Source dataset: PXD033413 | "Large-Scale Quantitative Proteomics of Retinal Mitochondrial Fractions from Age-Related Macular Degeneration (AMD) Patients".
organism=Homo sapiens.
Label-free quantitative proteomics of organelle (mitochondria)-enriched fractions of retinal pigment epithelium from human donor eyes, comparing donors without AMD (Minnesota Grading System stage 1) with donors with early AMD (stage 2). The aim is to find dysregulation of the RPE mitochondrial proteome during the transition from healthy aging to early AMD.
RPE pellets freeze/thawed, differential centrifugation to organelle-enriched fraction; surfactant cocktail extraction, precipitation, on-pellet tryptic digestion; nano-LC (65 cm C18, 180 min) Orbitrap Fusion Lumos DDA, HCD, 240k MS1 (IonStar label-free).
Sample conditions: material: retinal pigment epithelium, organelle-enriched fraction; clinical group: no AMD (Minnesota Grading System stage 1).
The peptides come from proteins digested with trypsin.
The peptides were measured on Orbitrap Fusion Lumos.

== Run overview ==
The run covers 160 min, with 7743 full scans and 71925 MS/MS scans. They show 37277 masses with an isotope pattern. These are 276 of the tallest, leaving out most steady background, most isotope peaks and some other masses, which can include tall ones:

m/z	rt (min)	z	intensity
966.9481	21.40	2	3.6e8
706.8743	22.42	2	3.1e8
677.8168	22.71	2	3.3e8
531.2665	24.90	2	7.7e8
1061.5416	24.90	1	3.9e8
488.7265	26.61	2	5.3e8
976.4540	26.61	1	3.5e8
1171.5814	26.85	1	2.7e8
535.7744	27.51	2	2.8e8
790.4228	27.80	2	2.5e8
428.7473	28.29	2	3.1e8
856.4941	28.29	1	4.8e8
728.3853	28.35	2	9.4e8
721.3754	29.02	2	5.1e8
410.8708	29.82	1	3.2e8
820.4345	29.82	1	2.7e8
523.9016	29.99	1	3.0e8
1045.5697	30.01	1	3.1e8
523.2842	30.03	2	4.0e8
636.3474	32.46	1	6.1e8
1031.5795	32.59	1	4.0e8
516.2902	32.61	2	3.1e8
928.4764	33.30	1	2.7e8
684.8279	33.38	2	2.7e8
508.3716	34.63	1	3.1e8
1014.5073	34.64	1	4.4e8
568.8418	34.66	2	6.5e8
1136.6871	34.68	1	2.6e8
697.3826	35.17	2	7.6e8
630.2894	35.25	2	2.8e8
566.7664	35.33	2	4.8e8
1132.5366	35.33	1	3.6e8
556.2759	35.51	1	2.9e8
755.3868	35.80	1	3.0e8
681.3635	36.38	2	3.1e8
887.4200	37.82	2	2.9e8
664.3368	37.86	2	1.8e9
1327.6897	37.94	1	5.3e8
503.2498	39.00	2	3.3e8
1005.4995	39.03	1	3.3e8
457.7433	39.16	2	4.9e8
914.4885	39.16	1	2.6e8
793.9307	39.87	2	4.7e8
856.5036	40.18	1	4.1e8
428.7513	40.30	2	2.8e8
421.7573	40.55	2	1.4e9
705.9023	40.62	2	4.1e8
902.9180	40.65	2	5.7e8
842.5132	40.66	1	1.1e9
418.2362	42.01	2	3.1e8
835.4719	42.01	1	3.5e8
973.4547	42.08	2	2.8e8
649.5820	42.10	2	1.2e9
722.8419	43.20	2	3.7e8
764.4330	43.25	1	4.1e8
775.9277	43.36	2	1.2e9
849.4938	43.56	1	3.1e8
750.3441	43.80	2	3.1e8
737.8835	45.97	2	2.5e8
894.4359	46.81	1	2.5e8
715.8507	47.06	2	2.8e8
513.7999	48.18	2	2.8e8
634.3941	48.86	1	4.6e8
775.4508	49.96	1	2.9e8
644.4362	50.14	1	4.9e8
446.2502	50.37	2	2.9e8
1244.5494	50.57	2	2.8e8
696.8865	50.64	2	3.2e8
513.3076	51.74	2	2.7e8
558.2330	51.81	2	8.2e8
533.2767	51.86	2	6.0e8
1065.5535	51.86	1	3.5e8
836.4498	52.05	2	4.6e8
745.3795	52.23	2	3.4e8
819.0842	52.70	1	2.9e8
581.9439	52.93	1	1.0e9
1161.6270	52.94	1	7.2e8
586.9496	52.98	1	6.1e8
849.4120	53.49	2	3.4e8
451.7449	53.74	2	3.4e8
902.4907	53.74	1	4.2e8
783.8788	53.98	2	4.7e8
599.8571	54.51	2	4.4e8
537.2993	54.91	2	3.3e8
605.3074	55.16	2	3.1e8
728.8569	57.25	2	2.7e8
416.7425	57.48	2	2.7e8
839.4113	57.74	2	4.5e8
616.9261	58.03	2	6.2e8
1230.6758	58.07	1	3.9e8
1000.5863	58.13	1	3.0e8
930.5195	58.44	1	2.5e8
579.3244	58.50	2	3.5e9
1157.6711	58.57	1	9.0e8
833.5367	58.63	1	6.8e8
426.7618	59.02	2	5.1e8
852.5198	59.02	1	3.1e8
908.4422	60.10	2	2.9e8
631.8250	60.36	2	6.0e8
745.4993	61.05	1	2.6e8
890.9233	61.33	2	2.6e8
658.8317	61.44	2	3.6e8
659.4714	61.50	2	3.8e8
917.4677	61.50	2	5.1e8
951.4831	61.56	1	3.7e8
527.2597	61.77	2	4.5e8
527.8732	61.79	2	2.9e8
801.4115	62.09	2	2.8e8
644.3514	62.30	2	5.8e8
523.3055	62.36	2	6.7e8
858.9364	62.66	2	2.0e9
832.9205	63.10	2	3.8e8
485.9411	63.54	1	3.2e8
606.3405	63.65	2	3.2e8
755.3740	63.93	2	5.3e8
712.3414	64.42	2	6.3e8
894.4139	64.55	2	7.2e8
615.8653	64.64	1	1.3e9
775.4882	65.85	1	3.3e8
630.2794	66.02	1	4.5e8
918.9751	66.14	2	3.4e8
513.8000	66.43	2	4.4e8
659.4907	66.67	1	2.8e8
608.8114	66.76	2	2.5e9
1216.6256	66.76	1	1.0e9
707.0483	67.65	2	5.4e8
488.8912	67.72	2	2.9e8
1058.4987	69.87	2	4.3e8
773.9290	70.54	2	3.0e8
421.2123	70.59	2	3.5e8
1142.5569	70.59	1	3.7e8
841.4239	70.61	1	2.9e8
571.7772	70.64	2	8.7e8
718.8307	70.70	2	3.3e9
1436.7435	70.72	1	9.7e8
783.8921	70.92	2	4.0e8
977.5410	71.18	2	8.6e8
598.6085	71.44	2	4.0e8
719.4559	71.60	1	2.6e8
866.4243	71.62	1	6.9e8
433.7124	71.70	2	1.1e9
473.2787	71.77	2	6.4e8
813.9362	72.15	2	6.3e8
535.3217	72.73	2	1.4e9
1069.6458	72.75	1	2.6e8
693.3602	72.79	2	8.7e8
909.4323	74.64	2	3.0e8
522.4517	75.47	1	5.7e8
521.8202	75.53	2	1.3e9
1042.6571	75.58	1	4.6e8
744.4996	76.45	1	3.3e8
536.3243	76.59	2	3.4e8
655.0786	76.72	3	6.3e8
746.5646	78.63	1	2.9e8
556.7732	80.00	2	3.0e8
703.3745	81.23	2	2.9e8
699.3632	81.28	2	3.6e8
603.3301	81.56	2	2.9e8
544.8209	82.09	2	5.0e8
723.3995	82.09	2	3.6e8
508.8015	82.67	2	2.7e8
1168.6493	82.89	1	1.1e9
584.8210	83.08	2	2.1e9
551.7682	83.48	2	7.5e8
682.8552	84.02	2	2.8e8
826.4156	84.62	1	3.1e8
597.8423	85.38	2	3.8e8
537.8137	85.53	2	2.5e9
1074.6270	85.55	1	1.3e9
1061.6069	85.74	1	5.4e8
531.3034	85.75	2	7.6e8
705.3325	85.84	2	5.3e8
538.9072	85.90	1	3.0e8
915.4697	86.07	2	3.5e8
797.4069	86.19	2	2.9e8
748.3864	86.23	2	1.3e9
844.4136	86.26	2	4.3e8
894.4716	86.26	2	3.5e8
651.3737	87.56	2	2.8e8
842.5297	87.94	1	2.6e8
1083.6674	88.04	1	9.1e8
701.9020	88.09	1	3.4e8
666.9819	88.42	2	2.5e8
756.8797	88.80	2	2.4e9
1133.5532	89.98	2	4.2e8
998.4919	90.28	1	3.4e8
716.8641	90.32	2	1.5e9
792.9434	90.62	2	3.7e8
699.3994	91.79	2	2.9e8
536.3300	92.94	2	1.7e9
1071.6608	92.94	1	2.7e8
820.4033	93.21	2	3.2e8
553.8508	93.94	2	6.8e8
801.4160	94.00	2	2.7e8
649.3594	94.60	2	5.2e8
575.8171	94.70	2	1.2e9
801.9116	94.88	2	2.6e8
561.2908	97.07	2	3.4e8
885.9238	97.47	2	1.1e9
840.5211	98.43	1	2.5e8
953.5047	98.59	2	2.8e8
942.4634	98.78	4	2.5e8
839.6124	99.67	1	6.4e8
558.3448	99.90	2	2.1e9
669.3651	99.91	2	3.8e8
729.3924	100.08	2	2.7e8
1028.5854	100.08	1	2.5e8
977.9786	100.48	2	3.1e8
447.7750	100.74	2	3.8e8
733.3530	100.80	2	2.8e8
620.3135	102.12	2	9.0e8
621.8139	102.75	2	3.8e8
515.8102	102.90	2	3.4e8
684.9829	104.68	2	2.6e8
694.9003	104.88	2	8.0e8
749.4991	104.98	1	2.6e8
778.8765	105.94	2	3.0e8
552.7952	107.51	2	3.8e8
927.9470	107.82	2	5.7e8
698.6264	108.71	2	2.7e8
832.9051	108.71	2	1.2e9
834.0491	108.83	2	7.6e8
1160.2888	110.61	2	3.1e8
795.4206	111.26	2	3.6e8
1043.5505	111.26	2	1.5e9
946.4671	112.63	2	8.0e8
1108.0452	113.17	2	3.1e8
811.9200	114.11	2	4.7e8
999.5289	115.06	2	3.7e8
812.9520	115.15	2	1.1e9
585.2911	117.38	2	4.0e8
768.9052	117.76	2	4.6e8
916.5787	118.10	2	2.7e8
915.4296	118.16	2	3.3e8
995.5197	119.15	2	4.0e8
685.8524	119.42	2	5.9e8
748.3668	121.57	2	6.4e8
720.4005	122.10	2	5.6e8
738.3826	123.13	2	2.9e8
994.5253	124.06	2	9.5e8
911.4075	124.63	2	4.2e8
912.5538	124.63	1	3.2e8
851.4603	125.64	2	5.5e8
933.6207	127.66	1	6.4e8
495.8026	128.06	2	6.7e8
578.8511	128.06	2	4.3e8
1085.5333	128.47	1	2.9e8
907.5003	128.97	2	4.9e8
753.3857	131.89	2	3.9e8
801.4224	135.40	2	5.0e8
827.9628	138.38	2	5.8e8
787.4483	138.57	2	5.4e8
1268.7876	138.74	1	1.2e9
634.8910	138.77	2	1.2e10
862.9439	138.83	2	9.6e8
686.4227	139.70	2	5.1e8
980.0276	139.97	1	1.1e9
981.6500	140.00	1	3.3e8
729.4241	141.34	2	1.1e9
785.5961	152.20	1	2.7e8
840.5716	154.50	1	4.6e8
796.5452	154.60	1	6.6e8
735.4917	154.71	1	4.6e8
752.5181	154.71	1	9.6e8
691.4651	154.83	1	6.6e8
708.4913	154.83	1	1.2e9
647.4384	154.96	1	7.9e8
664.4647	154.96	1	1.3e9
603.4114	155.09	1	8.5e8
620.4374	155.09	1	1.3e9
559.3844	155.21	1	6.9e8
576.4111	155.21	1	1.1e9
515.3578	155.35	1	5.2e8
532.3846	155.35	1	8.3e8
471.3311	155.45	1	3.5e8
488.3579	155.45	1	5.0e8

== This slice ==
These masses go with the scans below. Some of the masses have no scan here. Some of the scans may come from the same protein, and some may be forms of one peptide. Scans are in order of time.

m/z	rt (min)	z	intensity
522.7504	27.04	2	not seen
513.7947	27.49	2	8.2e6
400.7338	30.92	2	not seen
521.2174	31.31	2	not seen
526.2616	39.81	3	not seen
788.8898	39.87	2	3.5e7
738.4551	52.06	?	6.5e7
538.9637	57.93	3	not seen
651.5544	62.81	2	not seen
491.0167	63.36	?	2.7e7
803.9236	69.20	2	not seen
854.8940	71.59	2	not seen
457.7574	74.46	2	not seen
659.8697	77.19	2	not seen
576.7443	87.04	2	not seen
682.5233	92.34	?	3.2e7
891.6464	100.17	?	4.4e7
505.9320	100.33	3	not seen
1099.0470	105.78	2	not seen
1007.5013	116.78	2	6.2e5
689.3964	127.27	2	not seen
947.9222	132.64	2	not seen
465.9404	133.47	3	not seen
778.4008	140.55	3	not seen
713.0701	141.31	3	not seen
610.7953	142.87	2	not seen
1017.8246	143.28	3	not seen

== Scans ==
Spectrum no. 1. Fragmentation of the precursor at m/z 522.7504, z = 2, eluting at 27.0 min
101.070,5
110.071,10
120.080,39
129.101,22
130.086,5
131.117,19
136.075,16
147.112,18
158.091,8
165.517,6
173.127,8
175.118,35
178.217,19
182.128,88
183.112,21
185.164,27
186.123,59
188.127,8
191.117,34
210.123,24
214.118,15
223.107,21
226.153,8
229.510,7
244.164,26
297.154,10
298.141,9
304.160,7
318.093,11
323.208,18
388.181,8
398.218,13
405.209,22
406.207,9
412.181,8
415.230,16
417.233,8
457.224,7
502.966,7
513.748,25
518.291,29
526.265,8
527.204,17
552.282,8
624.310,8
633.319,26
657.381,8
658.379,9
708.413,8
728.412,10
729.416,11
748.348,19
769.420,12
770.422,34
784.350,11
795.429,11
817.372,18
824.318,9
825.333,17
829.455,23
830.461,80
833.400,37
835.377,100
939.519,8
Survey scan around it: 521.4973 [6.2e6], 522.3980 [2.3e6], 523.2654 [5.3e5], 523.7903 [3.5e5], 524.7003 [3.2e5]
Peak annotations: y1 +R at 175.118, y2 +E at 304.160, y3 +T at 405.209, y4 +L at 518.291, y5 +D at 633.319, y6 +D at 748.348, y7 +S[Dehydrated] at 817.372, b3 +QVS[Dehydrated] at 297.154, b4 +D at 412.181, b5 +D at 527.204, y1-NH3 at 158.091, y3-NH3 at 388.181, b2-H2O at 210.123, a1 at 101.070, p-H2O²⁺ at 513.748
Call: QVS[Dehydrated]DDLTER [0.25]; else QVSD[Dehydrated]DLTER [0.05]
Too few site-determining ions to place the modification firmly.
Protein: Prohibitin 1 (PHB1, P35232), if the peptide is right

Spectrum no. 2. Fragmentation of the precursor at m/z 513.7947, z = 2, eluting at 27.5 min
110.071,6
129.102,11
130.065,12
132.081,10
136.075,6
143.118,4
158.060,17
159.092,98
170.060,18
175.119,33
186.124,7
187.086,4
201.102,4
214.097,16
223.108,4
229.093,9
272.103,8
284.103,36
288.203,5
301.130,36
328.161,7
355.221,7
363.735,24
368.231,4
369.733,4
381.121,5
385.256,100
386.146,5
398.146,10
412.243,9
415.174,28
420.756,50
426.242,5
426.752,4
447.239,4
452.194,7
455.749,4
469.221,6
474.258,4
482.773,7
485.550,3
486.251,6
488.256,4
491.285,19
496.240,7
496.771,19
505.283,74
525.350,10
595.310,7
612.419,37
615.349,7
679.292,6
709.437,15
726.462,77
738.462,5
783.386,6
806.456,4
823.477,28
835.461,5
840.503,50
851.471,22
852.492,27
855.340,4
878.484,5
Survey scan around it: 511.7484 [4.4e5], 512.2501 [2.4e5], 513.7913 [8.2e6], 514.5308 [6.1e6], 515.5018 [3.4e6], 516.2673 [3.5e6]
Peak annotations: y1 +R at 175.119, y2 +I at 288.203, y3 +P at 385.256, y5 +VK at 612.419, y6 +N at 726.462, y6²⁺ at 363.735, y7 +N at 840.503, y7²⁺ at 420.756, b2 +WN at 301.130, b3 +N at 415.174, y3-NH3 at 368.231, y6-NH3 at 709.437, y6-NH3²⁺ at 355.221, y7-NH3 at 823.477, y7-NH3²⁺ at 412.243, b2-NH3 at 284.103, b3-NH3 at 398.146, p-NH3²⁺ at 505.283, int NN at 229.093, int NNV at 328.161, imm W at 159.092
Call: WNNVKPIR [0.99]
Protein: Integrin alpha-6 (ITGA6, P23229)

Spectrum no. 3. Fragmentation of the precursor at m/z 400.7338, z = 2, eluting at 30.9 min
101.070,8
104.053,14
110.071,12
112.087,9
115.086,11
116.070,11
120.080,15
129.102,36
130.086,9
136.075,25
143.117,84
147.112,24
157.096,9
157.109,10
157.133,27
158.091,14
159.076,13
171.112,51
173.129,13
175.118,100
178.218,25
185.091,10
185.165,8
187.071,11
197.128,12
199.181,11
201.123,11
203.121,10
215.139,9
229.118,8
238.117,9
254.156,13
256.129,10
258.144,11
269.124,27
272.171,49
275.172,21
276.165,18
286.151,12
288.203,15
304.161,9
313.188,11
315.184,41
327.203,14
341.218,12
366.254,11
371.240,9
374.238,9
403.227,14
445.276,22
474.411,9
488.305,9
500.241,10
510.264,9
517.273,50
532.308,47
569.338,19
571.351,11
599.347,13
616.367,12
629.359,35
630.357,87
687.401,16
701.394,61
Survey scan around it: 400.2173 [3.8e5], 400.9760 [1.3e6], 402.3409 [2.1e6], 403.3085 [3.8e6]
Peak annotations: y1 +R at 175.118, y2 +E at 304.161, y3 +V at 403.227, y4 +N at 517.273, y5 +L at 630.357, y6 +A at 701.394, b2 +VA at 171.112, y1-H2O at 157.109, y1-NH3 at 158.091, y2-H2O at 286.151, y4-NH3 at 500.241, a2 at 143.117, int LNV at 327.203, imm R-NH3 at 112.087
Call: VALNVER [0.99]
Protein: SPRY domain-containing protein 4 (SPRYD4, Q8WW59)
Probable co-eluting peptide: LAQLVEK, charge 2, m/z 400.75; its peaks: y1 at 147.112, b3 at 313.188, y4 at 488.305, y5 at 616.367, y6 at 687.401

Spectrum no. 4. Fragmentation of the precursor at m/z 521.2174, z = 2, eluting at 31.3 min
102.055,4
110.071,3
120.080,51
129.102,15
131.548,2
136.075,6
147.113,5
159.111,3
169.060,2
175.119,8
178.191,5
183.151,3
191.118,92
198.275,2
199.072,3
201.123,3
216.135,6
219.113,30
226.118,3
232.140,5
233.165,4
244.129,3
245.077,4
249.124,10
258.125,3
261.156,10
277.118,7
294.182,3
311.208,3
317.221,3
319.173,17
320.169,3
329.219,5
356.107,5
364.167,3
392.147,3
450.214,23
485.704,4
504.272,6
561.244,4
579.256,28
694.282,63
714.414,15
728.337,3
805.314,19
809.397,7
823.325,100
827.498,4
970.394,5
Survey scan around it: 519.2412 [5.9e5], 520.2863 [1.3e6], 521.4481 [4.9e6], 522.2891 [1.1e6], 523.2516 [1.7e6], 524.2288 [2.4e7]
Peak annotations: y1 +R at 175.119, y2 +G at 232.140, y3 +S at 319.173, y4 +M at 450.214, y5 +E at 579.256, y6 +D at 694.282, y7 +E at 823.325, y8 +F at 970.394, y8²⁺ at 485.704, b2 +AF at 219.113, y5-H2O at 561.244, y7-H2O at 805.314, a2 at 191.118, int ED at 245.077, int FE-CO at 249.124, int FE at 277.118, int FED at 392.147, imm E at 102.055, imm F at 120.080
Call: AFEDEMSGR [0.99]
Protein: Spectrin beta chain, non-erythrocytic 1 (SPTBN1, Q01082)

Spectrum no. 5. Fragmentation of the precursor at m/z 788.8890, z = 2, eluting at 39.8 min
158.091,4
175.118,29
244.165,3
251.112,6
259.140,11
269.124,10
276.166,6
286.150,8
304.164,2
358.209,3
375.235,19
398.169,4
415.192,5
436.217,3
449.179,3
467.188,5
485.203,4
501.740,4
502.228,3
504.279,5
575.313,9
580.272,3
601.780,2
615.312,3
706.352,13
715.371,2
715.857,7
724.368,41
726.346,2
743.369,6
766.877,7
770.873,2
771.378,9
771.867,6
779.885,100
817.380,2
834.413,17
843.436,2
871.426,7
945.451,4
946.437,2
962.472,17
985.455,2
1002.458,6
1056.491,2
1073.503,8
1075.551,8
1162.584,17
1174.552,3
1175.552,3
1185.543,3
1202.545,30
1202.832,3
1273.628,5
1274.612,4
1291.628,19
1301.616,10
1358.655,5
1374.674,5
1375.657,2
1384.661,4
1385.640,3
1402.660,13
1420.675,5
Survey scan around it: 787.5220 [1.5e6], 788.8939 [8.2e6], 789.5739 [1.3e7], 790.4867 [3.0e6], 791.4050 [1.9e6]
Peak annotations: y1 +R at 175.118, y2 +T at 276.166, y3 +V at 375.235, y4 +E at 504.279, y5 +A at 575.313, y6 +M at 706.352, y7 +Q at 834.413, y8 +Q at 962.472, y9 +L at 1075.551, y10 +S at 1162.584, y11 +E at 1291.628, y12²⁺ +R at 724.368, b2 +ER at 286.150, b3 +E at 415.192, b4 +S at 502.228, b5 +L at 615.312, b6 +Q at 743.369, b7 +Q at 871.426, b7²⁺ at 436.217, b8 +M at 1002.458, b8²⁺ at 501.740, b9 +A at 1073.503, b10 +E at 1202.545, b10²⁺ at 601.780, b11 +V at 1301.616, b12 +T at 1402.660, y1-NH3 at 158.091, y2-NH3 at 259.140, y3-NH3 at 358.209, y7-NH3 at 817.380, y8-NH3 at 945.451, y11-H2O at 1273.628, y11-NH3 at 1274.612, y12-H2O²⁺ at 715.371, y12-NH3²⁺ at 715.857, b2-NH3 at 269.124, b3-NH3 at 398.169, b4-NH3 at 485.203, b6-NH3 at 726.346, b9-NH3 at 1056.491, b12-H2O at 1384.661, b12-NH3 at 1385.640, a7 at 843.436, a10 at 1174.552, a12 at 1374.674, p-H2O²⁺ at 779.885, a10 M+1 at 1175.552
Call: ERESLQQMAEVTR [0.99]
Protein: Glucosidase 2 subunit beta (PRKCSH, P14314)

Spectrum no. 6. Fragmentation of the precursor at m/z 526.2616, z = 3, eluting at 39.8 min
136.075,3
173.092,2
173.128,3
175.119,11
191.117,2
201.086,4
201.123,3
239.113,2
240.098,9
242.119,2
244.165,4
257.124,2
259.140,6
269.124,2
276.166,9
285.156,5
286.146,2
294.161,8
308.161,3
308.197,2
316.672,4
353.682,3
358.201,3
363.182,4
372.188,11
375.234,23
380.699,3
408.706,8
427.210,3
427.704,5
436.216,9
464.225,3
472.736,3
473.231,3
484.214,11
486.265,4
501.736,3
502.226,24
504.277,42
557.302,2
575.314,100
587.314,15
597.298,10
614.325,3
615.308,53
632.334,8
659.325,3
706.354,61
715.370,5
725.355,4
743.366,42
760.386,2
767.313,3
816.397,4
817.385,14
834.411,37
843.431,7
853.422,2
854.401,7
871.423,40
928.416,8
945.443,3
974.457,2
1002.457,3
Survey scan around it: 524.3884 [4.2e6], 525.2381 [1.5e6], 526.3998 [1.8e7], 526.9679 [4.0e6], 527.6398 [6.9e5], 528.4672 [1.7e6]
The same neutral mass as scan 5, at another charge and at about the same time. Recurring here: that scan's b8²⁺, y1, y2, y3, y4, y5, y6 and y7.
Peak annotations: y1 +R at 175.119, y2 +T at 276.166, y3 +V at 375.234, y4 +E at 504.277, y5 +A at 575.314, y6 +M at 706.354, y6²⁺ at 353.682, y7 +Q at 834.411, b4 at 502.226, b5 +L at 615.308, b5²⁺ at 308.161, b6 +Q at 743.366, b6²⁺ at 372.188, b7 +Q at 871.423, b7²⁺ at 436.216, b8 +M at 1002.457, b8²⁺ at 501.736, y2-NH3 at 259.140, y4-H2O at 486.265, y5-H2O at 557.302, y7-H2O at 816.397, y7-NH3 at 817.385, y7-H2O²⁺ at 408.706, y8-NH3 at 945.443, y8-H2O²⁺ at 472.736, y12-H2O²⁺ at 715.370, b2-NH3 at 269.124, b4-H2O at 484.214, b5-H2O at 597.298, b6-H2O at 725.355, b6-H2O²⁺ at 363.182, b7-H2O at 853.422, b7-NH3 at 854.401, b7-H2O²⁺ at 427.210, b7-NH3²⁺ at 427.704, a5 at 587.314, a7 at 843.431, int AE-CO at 173.092, int SL-CO at 173.128, int AE at 201.086, int SL at 201.123, int QQ at 257.124
Call: ERESLQQMAEVTR [0.99]
Protein: Glucosidase 2 subunit beta (PRKCSH, P14314)

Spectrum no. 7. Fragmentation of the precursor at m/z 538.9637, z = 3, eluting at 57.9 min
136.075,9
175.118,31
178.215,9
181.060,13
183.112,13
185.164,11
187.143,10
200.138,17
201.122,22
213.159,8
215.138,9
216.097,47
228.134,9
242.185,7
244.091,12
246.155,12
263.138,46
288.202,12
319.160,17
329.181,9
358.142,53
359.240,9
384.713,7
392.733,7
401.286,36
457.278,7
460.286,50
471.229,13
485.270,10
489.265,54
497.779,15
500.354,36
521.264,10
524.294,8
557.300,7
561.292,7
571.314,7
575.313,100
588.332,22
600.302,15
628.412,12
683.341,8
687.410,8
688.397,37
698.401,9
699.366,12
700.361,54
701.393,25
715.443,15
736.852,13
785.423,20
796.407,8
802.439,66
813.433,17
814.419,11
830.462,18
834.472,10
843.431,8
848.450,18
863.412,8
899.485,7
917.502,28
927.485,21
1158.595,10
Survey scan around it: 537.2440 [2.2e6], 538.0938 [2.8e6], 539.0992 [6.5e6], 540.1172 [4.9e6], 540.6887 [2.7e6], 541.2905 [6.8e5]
Peak annotations: y1 +R at 175.118, y2 +A at 246.155, y3 +L at 359.240, y4 +T at 460.286, y5 +D at 575.313, y6 +I at 688.397, y7 +N at 802.439, y10 +NEI at 1158.595, b2 +SQ at 216.097, b3 +I at 329.181, b4 +K at 457.278, b5 +N at 571.314, b6 +E at 700.361, b8 +IN at 927.485, y5-H2O at 557.300, b6-NH3 at 683.341, b7-NH3 at 796.407, int TL-CO at 187.143, int IN-CO at 200.138, int TL at 215.138, int IN at 228.134, int IK at 242.185, int NE at 244.091, int IKNE at 485.270
Call: SQIKNEINIDTLAR [0.99]
Protein: ER membrane protein complex subunit 1 (EMC1, Q8N766)

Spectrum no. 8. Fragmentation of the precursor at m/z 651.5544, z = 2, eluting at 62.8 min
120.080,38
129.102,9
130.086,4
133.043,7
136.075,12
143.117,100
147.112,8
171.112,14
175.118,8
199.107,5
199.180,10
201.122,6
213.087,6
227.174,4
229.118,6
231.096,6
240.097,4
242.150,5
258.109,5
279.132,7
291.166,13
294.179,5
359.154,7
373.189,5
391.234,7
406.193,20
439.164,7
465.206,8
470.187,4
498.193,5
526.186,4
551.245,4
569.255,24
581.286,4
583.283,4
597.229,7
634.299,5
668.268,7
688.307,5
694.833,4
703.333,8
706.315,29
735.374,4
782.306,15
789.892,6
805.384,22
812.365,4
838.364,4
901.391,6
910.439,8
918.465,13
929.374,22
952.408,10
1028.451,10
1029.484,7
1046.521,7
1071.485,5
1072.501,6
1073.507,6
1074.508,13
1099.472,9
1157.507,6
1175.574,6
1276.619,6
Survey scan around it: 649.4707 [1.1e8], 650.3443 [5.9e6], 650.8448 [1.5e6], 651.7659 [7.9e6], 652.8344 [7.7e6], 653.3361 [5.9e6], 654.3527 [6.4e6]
Peak annotations: no ion series assigned
Call: no peptide assigned

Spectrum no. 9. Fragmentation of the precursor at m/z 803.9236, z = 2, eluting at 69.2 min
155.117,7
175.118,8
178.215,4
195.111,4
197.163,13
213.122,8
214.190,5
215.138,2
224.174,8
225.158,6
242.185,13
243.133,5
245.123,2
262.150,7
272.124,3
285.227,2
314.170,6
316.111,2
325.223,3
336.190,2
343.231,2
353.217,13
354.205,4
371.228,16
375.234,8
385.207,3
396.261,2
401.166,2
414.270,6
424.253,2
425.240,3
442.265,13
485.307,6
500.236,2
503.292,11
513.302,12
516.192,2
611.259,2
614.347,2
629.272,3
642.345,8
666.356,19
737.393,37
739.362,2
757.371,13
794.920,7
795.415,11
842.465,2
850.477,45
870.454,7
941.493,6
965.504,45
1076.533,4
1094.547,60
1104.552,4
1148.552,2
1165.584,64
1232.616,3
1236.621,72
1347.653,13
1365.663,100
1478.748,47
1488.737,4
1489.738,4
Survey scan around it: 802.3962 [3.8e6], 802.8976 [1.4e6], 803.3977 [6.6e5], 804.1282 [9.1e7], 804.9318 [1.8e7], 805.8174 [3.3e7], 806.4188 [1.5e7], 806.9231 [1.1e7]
Peak annotations: y1 +R at 175.118, y2 +S at 262.150, y3 +L at 375.234, y4 +Q at 503.292, y5 +Y at 666.356, y6 +A at 737.393, y7 +I at 850.477, y8 +D at 965.504, y9 +E at 1094.547, y10 +A at 1165.584, y11 +A at 1236.621, y12 +E at 1365.663, y13 +L at 1478.748, b2 +KL at 242.185, b3 +E at 371.228, b4 +A at 442.265, b5 +A at 513.302, b6 +E at 642.345, b7 +D at 757.371, b8 +I at 870.454, b9 +A at 941.493, b10 +Y at 1104.552, b11 +Q at 1232.616, y2-NH3 at 245.123, y9-H2O at 1076.533, y10-NH3 at 1148.552, y12-H2O at 1347.653, b2-H2O at 224.174, b2-NH3 at 225.158, b3-H2O at 353.217, b3-NH3 at 354.205, b4-H2O at 424.253, b4-NH3 at 425.240, b7-H2O at 739.362, a2 at 214.190, a3 at 343.231, a4 at 414.270, a5 at 485.307, a6 at 614.347, a8 at 842.465, p-H2O²⁺ at 794.920, p-NH3²⁺ at 795.415, int LE-CO at 215.138, int LE at 243.133, int EAA at 272.124, int LEA at 314.170, int AED at 316.111, int LEAA at 385.207, int EAAE at 401.166
Call: KLEAAEDIAYQLSR [0.99]
Protein: Prohibitin 1 (PHB1, P35232)

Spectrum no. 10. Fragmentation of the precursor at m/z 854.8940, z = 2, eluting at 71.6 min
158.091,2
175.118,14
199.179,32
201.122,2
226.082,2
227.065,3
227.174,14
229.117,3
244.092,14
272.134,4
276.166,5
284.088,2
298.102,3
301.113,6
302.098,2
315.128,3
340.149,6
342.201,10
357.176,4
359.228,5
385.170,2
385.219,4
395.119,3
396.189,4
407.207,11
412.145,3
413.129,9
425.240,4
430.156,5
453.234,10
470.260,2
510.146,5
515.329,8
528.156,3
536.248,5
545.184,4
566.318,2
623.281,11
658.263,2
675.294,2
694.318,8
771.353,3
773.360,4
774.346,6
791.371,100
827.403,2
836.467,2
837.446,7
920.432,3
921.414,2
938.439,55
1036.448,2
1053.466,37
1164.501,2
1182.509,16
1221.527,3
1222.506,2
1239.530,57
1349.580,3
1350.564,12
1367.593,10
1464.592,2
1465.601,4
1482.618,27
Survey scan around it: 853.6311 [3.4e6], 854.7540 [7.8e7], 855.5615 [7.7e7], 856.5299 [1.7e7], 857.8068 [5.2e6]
Peak annotations: y1 +R at 175.118, y2 +T at 276.166, y3 +M at 407.207, y4 +E at 536.248, y5 +S at 623.281, y6 +A at 694.318, y7 +P at 791.371, y7²⁺ at 396.189, y8 +F at 938.439, y9 +D at 1053.466, y10 +E at 1182.509, y11 +G at 1239.530, y12 +Q at 1367.593, y13 +D at 1482.618, b2 +IL at 227.174, b3 +D at 342.201, b4 +Q at 470.260, b7 +GED at 771.353, y1-NH3 at 158.091, y7-H2O at 773.360, y7-NH3 at 774.346, y8-H2O at 920.432, y8-NH3 at 921.414, y9-NH3 at 1036.448, y10-H2O at 1164.501, y11-H2O at 1221.527, y11-NH3 at 1222.506, y12-H2O at 1349.580, y12-NH3 at 1350.564, y12-H2O²⁺ at 675.294, y13-H2O at 1464.592, y13-NH3 at 1465.601, b4-NH3 at 453.234, a2 at 199.179, int LD-CO at 201.122, int LD at 229.117, int DQ at 244.092, int GED-H2O at 284.088, int DQG at 301.113, int GED at 302.098, int QGE at 315.128, int LDQ at 357.176, int PASE at 385.170, int DQGE at 430.156
Call: ILDQGEDFPASEMTR [0.99]
Protein: Endoplasmic reticulum resident protein 29 (ERP29, P30040)

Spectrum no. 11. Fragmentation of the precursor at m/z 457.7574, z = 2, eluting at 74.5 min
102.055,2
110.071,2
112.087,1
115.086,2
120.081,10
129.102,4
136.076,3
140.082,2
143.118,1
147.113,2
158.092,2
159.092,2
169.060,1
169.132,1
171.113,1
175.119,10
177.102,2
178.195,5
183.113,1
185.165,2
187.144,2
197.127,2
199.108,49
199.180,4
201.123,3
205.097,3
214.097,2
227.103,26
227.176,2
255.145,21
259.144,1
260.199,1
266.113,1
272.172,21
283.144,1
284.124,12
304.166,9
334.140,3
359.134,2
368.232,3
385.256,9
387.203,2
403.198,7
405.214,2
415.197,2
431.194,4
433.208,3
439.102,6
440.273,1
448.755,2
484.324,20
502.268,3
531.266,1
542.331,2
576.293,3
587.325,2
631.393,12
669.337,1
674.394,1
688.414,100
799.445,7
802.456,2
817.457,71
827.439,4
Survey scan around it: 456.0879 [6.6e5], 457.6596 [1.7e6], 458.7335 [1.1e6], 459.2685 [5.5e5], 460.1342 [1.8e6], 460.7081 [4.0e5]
Peak annotations: y1 +R at 175.119, y2 +P at 272.172, y3 +I at 385.256, y4 +V at 484.324, y5 +F at 631.393, y6 +G at 688.414, y7 +E at 817.457, b2 +PE at 227.103, b3 +G at 284.124, b4 +F at 431.194, y1-NH3 at 158.092, y2-NH3 at 255.145, y3-NH3 at 368.232, y7-H2O at 799.445, b3-H2O at 266.113, a2 at 199.108, a4 at 403.198, p-H2O²⁺ at 448.755, int GF-CO at 177.102, int GF at 205.097, int GFV at 304.166, int EGF at 334.140, int EGFV at 433.208, imm E at 102.055, imm R-NH3 at 112.087, imm F at 120.081
Call: PEGFVIPR [0.99]
Protein: Nicotinamide phosphoribosyltransferase (NAMPT, P43490)

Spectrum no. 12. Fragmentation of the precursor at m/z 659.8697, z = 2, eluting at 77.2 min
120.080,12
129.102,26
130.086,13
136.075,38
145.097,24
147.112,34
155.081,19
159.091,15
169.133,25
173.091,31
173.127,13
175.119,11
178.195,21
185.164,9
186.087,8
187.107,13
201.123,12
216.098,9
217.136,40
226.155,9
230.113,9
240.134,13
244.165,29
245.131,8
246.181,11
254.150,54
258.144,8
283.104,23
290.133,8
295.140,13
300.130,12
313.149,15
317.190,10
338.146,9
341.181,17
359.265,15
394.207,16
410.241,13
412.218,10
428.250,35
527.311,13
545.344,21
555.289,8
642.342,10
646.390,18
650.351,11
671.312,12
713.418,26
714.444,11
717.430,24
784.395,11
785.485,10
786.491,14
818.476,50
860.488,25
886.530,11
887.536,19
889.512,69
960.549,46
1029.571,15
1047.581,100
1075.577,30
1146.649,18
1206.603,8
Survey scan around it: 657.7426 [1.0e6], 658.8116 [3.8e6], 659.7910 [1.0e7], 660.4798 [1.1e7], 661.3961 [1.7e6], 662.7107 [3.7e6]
Peak annotations: y1 +K at 147.112, y2 +V at 246.181, y3 +L at 359.265, y4 +W at 545.344, y5 +T at 646.390, y6 +A at 717.430, y7 +T at 818.476, y8 +A at 889.512, y9 +A at 960.549, y10 +S at 1047.581, y11 +V at 1146.649, b2 +AT at 173.091, y1-H2O at 129.102, y1-NH3 at 130.086, y10-H2O at 1029.571, b2-H2O at 155.081, b3-H2O at 254.150, b4-H2O at 341.181, b5-H2O at 412.218, a2 at 145.097, a3 at 244.165, int TV-CO at 173.127, int VS at 187.107, int TV at 201.123, int SAA at 230.113, int VSA-H2O at 240.134, int VSA at 258.144, imm W at 159.091
Call: ATVSAATATWLVK [0.99]
Protein: RUS family member 1 (RUSF1, Q96GQ5)
Probable co-eluting peptide: QGNMTAALQAALK, charge 2, m/z 658.85; its peaks: b2 at 186.087, b3 at 300.130, y7 at 714.444, y8 at 785.485, y9 at 886.530

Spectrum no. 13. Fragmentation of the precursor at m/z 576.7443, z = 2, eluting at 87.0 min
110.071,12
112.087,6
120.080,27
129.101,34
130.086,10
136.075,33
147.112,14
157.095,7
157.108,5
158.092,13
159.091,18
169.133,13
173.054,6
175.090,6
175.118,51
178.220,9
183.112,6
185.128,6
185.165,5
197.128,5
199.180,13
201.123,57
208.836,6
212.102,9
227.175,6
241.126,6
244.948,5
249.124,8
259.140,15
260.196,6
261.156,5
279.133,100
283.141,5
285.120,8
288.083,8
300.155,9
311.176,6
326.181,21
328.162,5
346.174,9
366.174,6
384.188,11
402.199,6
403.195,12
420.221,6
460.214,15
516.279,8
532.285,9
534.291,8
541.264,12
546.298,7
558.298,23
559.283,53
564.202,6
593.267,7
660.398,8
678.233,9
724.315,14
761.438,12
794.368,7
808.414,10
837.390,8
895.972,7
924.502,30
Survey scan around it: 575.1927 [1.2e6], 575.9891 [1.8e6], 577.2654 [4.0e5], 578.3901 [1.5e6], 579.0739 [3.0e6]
Peak annotations: y2 +PY at 279.133, b2 +DG at 173.054, b3 +D at 288.083, b5 +FE at 564.202, b6 +N at 678.233, imm F at 120.080, imm Y at 136.075
Call: DGDFENPVPY [0.98]
Protein: Endoplasmic reticulum resident protein 29 (ERP29, P30040)

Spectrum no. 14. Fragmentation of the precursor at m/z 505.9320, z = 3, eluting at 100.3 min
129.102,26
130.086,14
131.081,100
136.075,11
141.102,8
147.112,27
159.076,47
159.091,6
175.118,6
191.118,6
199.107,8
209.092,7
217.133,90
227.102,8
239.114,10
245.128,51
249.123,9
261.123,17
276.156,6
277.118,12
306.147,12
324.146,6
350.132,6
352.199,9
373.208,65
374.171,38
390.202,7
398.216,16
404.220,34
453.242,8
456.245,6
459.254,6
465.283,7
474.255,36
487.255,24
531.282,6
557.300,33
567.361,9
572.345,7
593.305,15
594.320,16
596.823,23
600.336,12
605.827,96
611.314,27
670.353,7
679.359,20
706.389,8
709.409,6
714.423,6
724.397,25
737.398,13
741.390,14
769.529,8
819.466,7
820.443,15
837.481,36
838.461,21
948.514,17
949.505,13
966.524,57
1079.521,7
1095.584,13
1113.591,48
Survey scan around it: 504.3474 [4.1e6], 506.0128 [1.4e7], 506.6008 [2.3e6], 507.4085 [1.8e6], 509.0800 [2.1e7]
Peak annotations: y1 +K at 147.112, y2 +E at 276.156, y3 +P at 373.208, y4 +T at 474.255, y5 +H at 611.314, y6 +L at 724.397, y7 +L at 837.481, y8 +E at 966.524, y9 +F at 1113.591, y9²⁺ at 557.300, y10²⁺ +P at 605.827, y10³⁺ at 404.220, y11²⁺ +F at 679.359, y11³⁺ at 453.242, b2 +SA at 159.076, b3 +F at 306.147, y1-H2O at 129.102, y1-NH3 at 130.086, y4-H2O at 456.245, y5-H2O at 593.305, y6-H2O at 706.389, y7-H2O at 819.466, y8-H2O at 948.514, y8-NH3 at 949.505, y9-H2O at 1095.584, y10-H2O²⁺ at 596.823, y11-H2O²⁺ at 670.353, a2 at 131.081, int TP at 199.107, int PE-H2O at 209.092, int FP-CO at 217.133, int PE at 227.102, int HT at 239.114, int FP at 245.128, int FE-CO at 249.123, int FE at 277.118, int LHT at 352.199, int PFE at 374.171, int FEL at 390.202, int LLHT at 465.283, int PFEL at 487.255, int PFELL at 600.336, int PFELLH at 737.398
Call: SAFPFELLHTPEK [0.99]
Protein: Epoxide hydrolase 1 (EPHX1, P07099)

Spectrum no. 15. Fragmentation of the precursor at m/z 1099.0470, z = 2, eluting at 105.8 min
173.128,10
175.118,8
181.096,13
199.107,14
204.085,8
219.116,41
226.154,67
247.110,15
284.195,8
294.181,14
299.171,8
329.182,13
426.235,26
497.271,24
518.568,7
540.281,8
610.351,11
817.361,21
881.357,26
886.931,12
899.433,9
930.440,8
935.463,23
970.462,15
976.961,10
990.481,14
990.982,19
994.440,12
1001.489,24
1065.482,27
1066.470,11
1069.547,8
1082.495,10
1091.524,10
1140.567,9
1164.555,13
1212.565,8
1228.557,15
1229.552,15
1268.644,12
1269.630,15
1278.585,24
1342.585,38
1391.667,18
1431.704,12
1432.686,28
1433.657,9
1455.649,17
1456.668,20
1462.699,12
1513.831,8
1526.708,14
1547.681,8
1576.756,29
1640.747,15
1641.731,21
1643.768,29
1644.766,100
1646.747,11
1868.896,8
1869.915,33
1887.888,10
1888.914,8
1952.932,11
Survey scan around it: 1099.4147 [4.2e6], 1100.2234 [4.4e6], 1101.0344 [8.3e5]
Peak annotations: y1 +R at 175.118, y7 at 899.433, y8 +A at 970.462, y9 +V at 1069.547, y10 +A at 1140.567, y12 +GA at 1268.644, y13 +Y at 1431.704, y15 +PD at 1643.768, y17 +PK at 1868.896, b3 +TVQ at 329.182, b4 +P at 426.235, y18-NH3²⁺ at 990.481, a2 at 173.128, y18-NH3²⁺ M+1 at 990.982
Call: TVQPKPDYGAAVAFFEETAR [0.99]
Protein: Aminoacylase-1 (ACY1, Q03154)
Probable co-eluting peptide: M[Oxidation]VPTINAINYALGNEM[Oxidation]VC[Carbamidomethyl]R, charge 2, m/z 1099.52; its peaks: b2 at 247.110, y7 at 881.357, y8 at 994.440, y9 at 1065.482, y11 at 1342.585, y13 at 1526.708, y14 at 1640.747

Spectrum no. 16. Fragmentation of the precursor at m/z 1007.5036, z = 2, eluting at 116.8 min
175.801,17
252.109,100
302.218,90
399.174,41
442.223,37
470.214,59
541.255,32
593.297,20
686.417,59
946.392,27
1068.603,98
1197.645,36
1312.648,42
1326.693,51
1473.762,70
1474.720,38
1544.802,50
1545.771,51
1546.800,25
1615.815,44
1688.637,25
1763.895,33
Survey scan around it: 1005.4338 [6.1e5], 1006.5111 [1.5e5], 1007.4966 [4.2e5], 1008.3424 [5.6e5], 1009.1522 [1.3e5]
Peak annotations: y2 +IR[Methyl] at 302.218, y9 at 1068.603, y10 +E at 1197.645, y11 +E at 1326.693, y12 +F at 1473.762, y13 +A at 1544.802, y14 +A at 1615.815, b3 +GGH at 252.109, b4 +F at 399.174, b5 +A at 470.214, b6 +A at 541.255, b9 +FEE at 946.392, a5 at 442.223
Call: GGHFAAFEEPELLAQDIR[Methyl] [0.40]
Protein: Epoxide hydrolase 1 (EPHX1, P07099), if the peptide is right

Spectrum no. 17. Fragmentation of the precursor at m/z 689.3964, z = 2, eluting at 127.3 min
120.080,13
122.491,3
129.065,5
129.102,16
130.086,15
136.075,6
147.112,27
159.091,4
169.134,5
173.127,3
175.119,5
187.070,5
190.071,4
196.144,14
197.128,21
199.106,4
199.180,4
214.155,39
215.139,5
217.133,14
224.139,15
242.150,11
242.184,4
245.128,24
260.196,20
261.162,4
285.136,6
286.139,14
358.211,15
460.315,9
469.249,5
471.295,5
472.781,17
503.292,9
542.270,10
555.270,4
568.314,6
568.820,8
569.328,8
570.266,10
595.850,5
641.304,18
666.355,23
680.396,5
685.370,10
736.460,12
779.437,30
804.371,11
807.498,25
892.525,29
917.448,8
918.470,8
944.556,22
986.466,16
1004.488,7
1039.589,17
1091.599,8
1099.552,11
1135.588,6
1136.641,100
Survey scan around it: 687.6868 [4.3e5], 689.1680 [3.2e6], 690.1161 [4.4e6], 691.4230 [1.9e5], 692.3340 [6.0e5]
Peak annotations: y1 +R at 175.119, y4 +QVT at 503.292, y5 +Y at 666.355, y6 +L at 779.437, y7 +L at 892.525, y8 +F at 1039.589, y9 +P at 1136.641, y9²⁺ at 568.820, b2 +QL at 242.150, y3-NH3 at 358.211, b2-H2O at 224.139, a2 at 214.155, p-H2O²⁺ at 680.396, int PF-CO at 217.133, int PF at 245.128, int LPFL at 471.295, imm F at 120.080, imm Y at 136.075
Call: QLPFLLYQVTR [0.99]
Protein: Probable proline--tRNA ligase, mitochondrial (PARS2, Q7L3T8)
Probable co-eluting peptide: ADVFHAYLSLLK, charge 2, m/z 688.88; its peaks: y1 at 147.112, b2 at 187.070, y2 at 260.196, b3 at 286.139, b5 at 570.266, b6 at 641.304, y6 at 736.460, y7 at 807.498, b8 at 917.448, y8 at 944.556

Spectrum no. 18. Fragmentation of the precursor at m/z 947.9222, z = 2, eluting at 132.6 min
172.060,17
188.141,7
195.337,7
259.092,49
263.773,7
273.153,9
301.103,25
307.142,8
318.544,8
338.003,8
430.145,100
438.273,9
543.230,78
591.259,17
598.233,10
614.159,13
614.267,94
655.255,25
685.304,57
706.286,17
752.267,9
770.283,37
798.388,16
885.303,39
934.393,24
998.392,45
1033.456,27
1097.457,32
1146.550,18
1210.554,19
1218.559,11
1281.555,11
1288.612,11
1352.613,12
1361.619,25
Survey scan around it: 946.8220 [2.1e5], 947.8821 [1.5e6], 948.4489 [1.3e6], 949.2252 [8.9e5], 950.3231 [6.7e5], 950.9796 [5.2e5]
Peak annotations: no ion series assigned
Call: no reliable match

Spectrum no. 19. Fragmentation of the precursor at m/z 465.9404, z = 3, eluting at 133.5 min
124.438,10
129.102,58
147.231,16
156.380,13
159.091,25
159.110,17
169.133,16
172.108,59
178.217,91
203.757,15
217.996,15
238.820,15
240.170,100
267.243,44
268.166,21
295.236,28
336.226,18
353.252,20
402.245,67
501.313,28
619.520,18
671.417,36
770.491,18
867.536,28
Peak annotations: y4 at 402.245, y5 +V at 501.313, y7 +GL at 671.417, y8 +V at 770.491, y9 +P at 867.536, a2 at 129.102, imm W at 159.091
Call: GVSVWPVGLVGGLR [0.90]
Protein: Galactosylgalactosylxylosylprotein 3-beta-glucuronosyltransferase 3 (B3GAT3, O94766)

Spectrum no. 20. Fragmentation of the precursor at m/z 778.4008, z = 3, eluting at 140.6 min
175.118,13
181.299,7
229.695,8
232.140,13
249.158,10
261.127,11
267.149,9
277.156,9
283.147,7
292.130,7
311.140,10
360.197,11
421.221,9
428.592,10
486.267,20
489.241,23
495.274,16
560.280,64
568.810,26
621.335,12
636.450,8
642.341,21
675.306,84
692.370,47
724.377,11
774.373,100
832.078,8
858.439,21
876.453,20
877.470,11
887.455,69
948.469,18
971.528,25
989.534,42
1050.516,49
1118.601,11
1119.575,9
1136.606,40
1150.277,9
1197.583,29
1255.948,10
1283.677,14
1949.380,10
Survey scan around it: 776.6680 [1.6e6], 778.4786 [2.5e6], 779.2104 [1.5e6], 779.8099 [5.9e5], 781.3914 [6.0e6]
Peak annotations: y1 +R at 175.118, y2 +G at 232.140, y3 +Q at 360.197, y4 +E at 489.241, y5 +A at 560.280, y6 +D at 675.306, y7 +V at 774.373, y8 +L at 887.455, y9 +Y at 1050.516, y10 +F at 1197.583, b5 at 621.335, b6 +A at 692.370, b8 +PS at 876.453, b9 +I at 989.534, b9²⁺ at 495.274, b10 +F at 1136.606, b10²⁺ at 568.810, b11 +F at 1283.677, b11²⁺ at 642.341, b8-H2O at 858.439, b9-H2O at 971.528, b9-H2O²⁺ at 486.267, b10-H2O at 1118.601, b10-NH3 at 1119.575, int YL-CO at 249.158, int YL at 277.156, int FY at 311.140
Call: QLHELAPSIFFYLVDAEQGR [0.99]
Protein: ER membrane protein complex subunit 1 (EMC1, Q8N766)

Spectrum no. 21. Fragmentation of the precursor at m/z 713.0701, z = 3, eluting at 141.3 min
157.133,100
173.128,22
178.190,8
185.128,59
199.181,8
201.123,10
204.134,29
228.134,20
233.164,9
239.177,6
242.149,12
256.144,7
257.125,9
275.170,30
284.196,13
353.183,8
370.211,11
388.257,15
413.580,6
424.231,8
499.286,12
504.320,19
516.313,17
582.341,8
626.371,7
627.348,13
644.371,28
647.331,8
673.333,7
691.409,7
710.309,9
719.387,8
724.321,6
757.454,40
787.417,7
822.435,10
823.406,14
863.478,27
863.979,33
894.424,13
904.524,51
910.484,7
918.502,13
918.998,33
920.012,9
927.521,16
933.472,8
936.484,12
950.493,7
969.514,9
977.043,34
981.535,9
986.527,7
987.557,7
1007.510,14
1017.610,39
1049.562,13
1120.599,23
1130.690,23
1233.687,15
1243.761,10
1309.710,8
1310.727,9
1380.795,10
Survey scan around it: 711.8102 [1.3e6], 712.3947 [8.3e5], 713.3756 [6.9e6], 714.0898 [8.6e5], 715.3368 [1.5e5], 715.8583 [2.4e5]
Peak annotations: y2 +GK at 204.134, y3 +A at 275.170, y4 +L at 388.257, y5 +Q at 516.313, y6 +Q at 644.371, y7 +L at 757.454, y8 +F at 904.524, y9 +L at 1017.610, y10 +L at 1130.690, y15²⁺ at 863.478, y17²⁺ +VQ at 977.043, b2 +AL at 185.128, b3 +V at 284.196, b8 at 894.424, b9 +L at 1007.510, b10 +L at 1120.599, b11 +L at 1233.687, y5-NH3 at 499.286, y6-NH3 at 627.348, y16-H2O²⁺ at 918.502, y16-NH3²⁺ at 918.998, a2 at 157.133, int VQ at 228.134, int LQ at 242.149, int QQ at 257.125, y15²⁺ M+1 at 863.979
Call: ALVQTEDHLLLFLQQLAGK [0.99]
Protein: ER membrane protein complex subunit 1 (EMC1, Q8N766)

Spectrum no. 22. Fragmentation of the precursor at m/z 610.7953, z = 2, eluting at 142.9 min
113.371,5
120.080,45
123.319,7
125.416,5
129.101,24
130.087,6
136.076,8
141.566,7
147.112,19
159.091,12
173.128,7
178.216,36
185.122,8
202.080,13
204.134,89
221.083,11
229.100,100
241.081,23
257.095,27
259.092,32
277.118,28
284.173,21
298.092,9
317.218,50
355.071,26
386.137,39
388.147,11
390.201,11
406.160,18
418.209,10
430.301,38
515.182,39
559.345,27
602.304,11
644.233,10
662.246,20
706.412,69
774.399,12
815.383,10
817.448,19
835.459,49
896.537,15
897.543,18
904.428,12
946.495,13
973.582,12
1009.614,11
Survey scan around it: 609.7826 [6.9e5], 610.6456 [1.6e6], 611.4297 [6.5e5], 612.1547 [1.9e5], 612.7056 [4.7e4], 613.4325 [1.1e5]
Peak annotations: y1 +K at 147.112, y2 +G at 204.134, y3 +L at 317.218, y4 +L at 430.301, y5 +E at 559.345, y6 +F at 706.412, y7 +E at 835.459, b2 +C[Pyro-carbamidomethyl]L at 257.095, b3 +E at 386.137, b4 +E at 515.182, b5 +F at 662.246, y1-H2O at 129.101, y1-NH3 at 130.087, y7-H2O at 817.448, y8-H2O at 946.495, b5-H2O at 644.233, a2 at 229.100, int EE-H2O at 241.081, int EE at 259.092, int EF at 277.118, int EEF-H2O at 388.147, int FEL at 390.201, int EEF at 406.160, imm F at 120.080
Call: C[Pyro-carbamidomethyl]LEEFELLGK [0.75]
Protein: Eukaryotic translation initiation factor 3 subunit C (EIF3C, Q99613) (or a close relative), if the peptide is right

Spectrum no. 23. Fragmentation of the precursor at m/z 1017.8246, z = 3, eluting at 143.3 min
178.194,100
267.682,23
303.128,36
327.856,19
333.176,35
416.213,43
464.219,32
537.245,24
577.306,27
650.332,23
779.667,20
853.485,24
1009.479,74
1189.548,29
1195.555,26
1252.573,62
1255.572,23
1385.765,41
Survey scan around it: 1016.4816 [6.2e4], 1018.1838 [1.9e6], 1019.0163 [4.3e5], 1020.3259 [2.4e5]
Peak annotations: y3 +ADK at 333.176, y4 +M at 464.219, y5 +L at 577.306, y9 at 1009.479, y10 +W at 1195.555, y11 +G at 1252.573, b3 +STN at 303.128, b4 +L at 416.213
Call: STNLLAAETASLEEQLQGWGEVM[Oxidation]LMADK [0.90]
Protein: ADP-ribosylation factor-like protein 6-interacting protein 1 (ARL6IP1, Q15041)

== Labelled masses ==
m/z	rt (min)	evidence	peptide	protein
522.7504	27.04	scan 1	QVS[Dehydrated]DDLTER (only a guess)	PHB1, if the peptide is right
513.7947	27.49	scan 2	WNNVKPIR	ITGA6
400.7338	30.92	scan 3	VALNVER	SPRYD4
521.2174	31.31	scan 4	AFEDEMSGR	SPTBN1
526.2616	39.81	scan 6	ERESLQQMAEVTR	PRKCSH
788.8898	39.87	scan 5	ERESLQQMAEVTR	PRKCSH
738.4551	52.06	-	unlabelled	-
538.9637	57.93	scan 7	SQIKNEINIDTLAR	EMC1
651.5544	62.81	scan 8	unlabelled	-
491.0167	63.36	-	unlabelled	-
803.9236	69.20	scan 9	KLEAAEDIAYQLSR	PHB1
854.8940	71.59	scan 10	ILDQGEDFPASEMTR	ERP29
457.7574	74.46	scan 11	PEGFVIPR	NAMPT
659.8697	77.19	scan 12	ATVSAATATWLVK	RUSF1
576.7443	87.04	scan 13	DGDFENPVPY	ERP29
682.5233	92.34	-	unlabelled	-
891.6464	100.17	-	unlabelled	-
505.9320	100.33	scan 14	SAFPFELLHTPEK	EPHX1
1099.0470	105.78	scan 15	TVQPKPDYGAAVAFFEETAR	ACY1
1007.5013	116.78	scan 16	GGHFAAFEEPELLAQDIR[Methyl] (only a guess)	EPHX1, if the peptide is right
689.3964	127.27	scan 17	QLPFLLYQVTR	PARS2
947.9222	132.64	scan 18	unlabelled	-
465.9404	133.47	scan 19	GVSVWPVGLVGGLR	B3GAT3
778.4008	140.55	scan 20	QLHELAPSIFFYLVDAEQGR	EMC1
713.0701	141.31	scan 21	ALVQTEDHLLLFLQQLAGK	EMC1
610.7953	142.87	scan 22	C[Pyro-carbamidomethyl]LEEFELLGK (uncertain)	EIF3C (or a close relative), if the peptide is right
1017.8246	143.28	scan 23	STNLLAAETASLEEQLQGWGEVM[Oxidation]LMADK	ARL6IP1

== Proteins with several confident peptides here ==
- Scans 7, 20 and 21: 3 peptides of ER membrane protein complex subunit 1 (EMC1, Q8N766). These scans cover residues 421-439, 514-527 and 661-680 of its 993 residues.
- Scans 10 and 13: 2 peptides of Endoplasmic reticulum resident protein 29 (ERP29, P30040). These scans cover residues 123-132 and 209-223 of its 261 residues.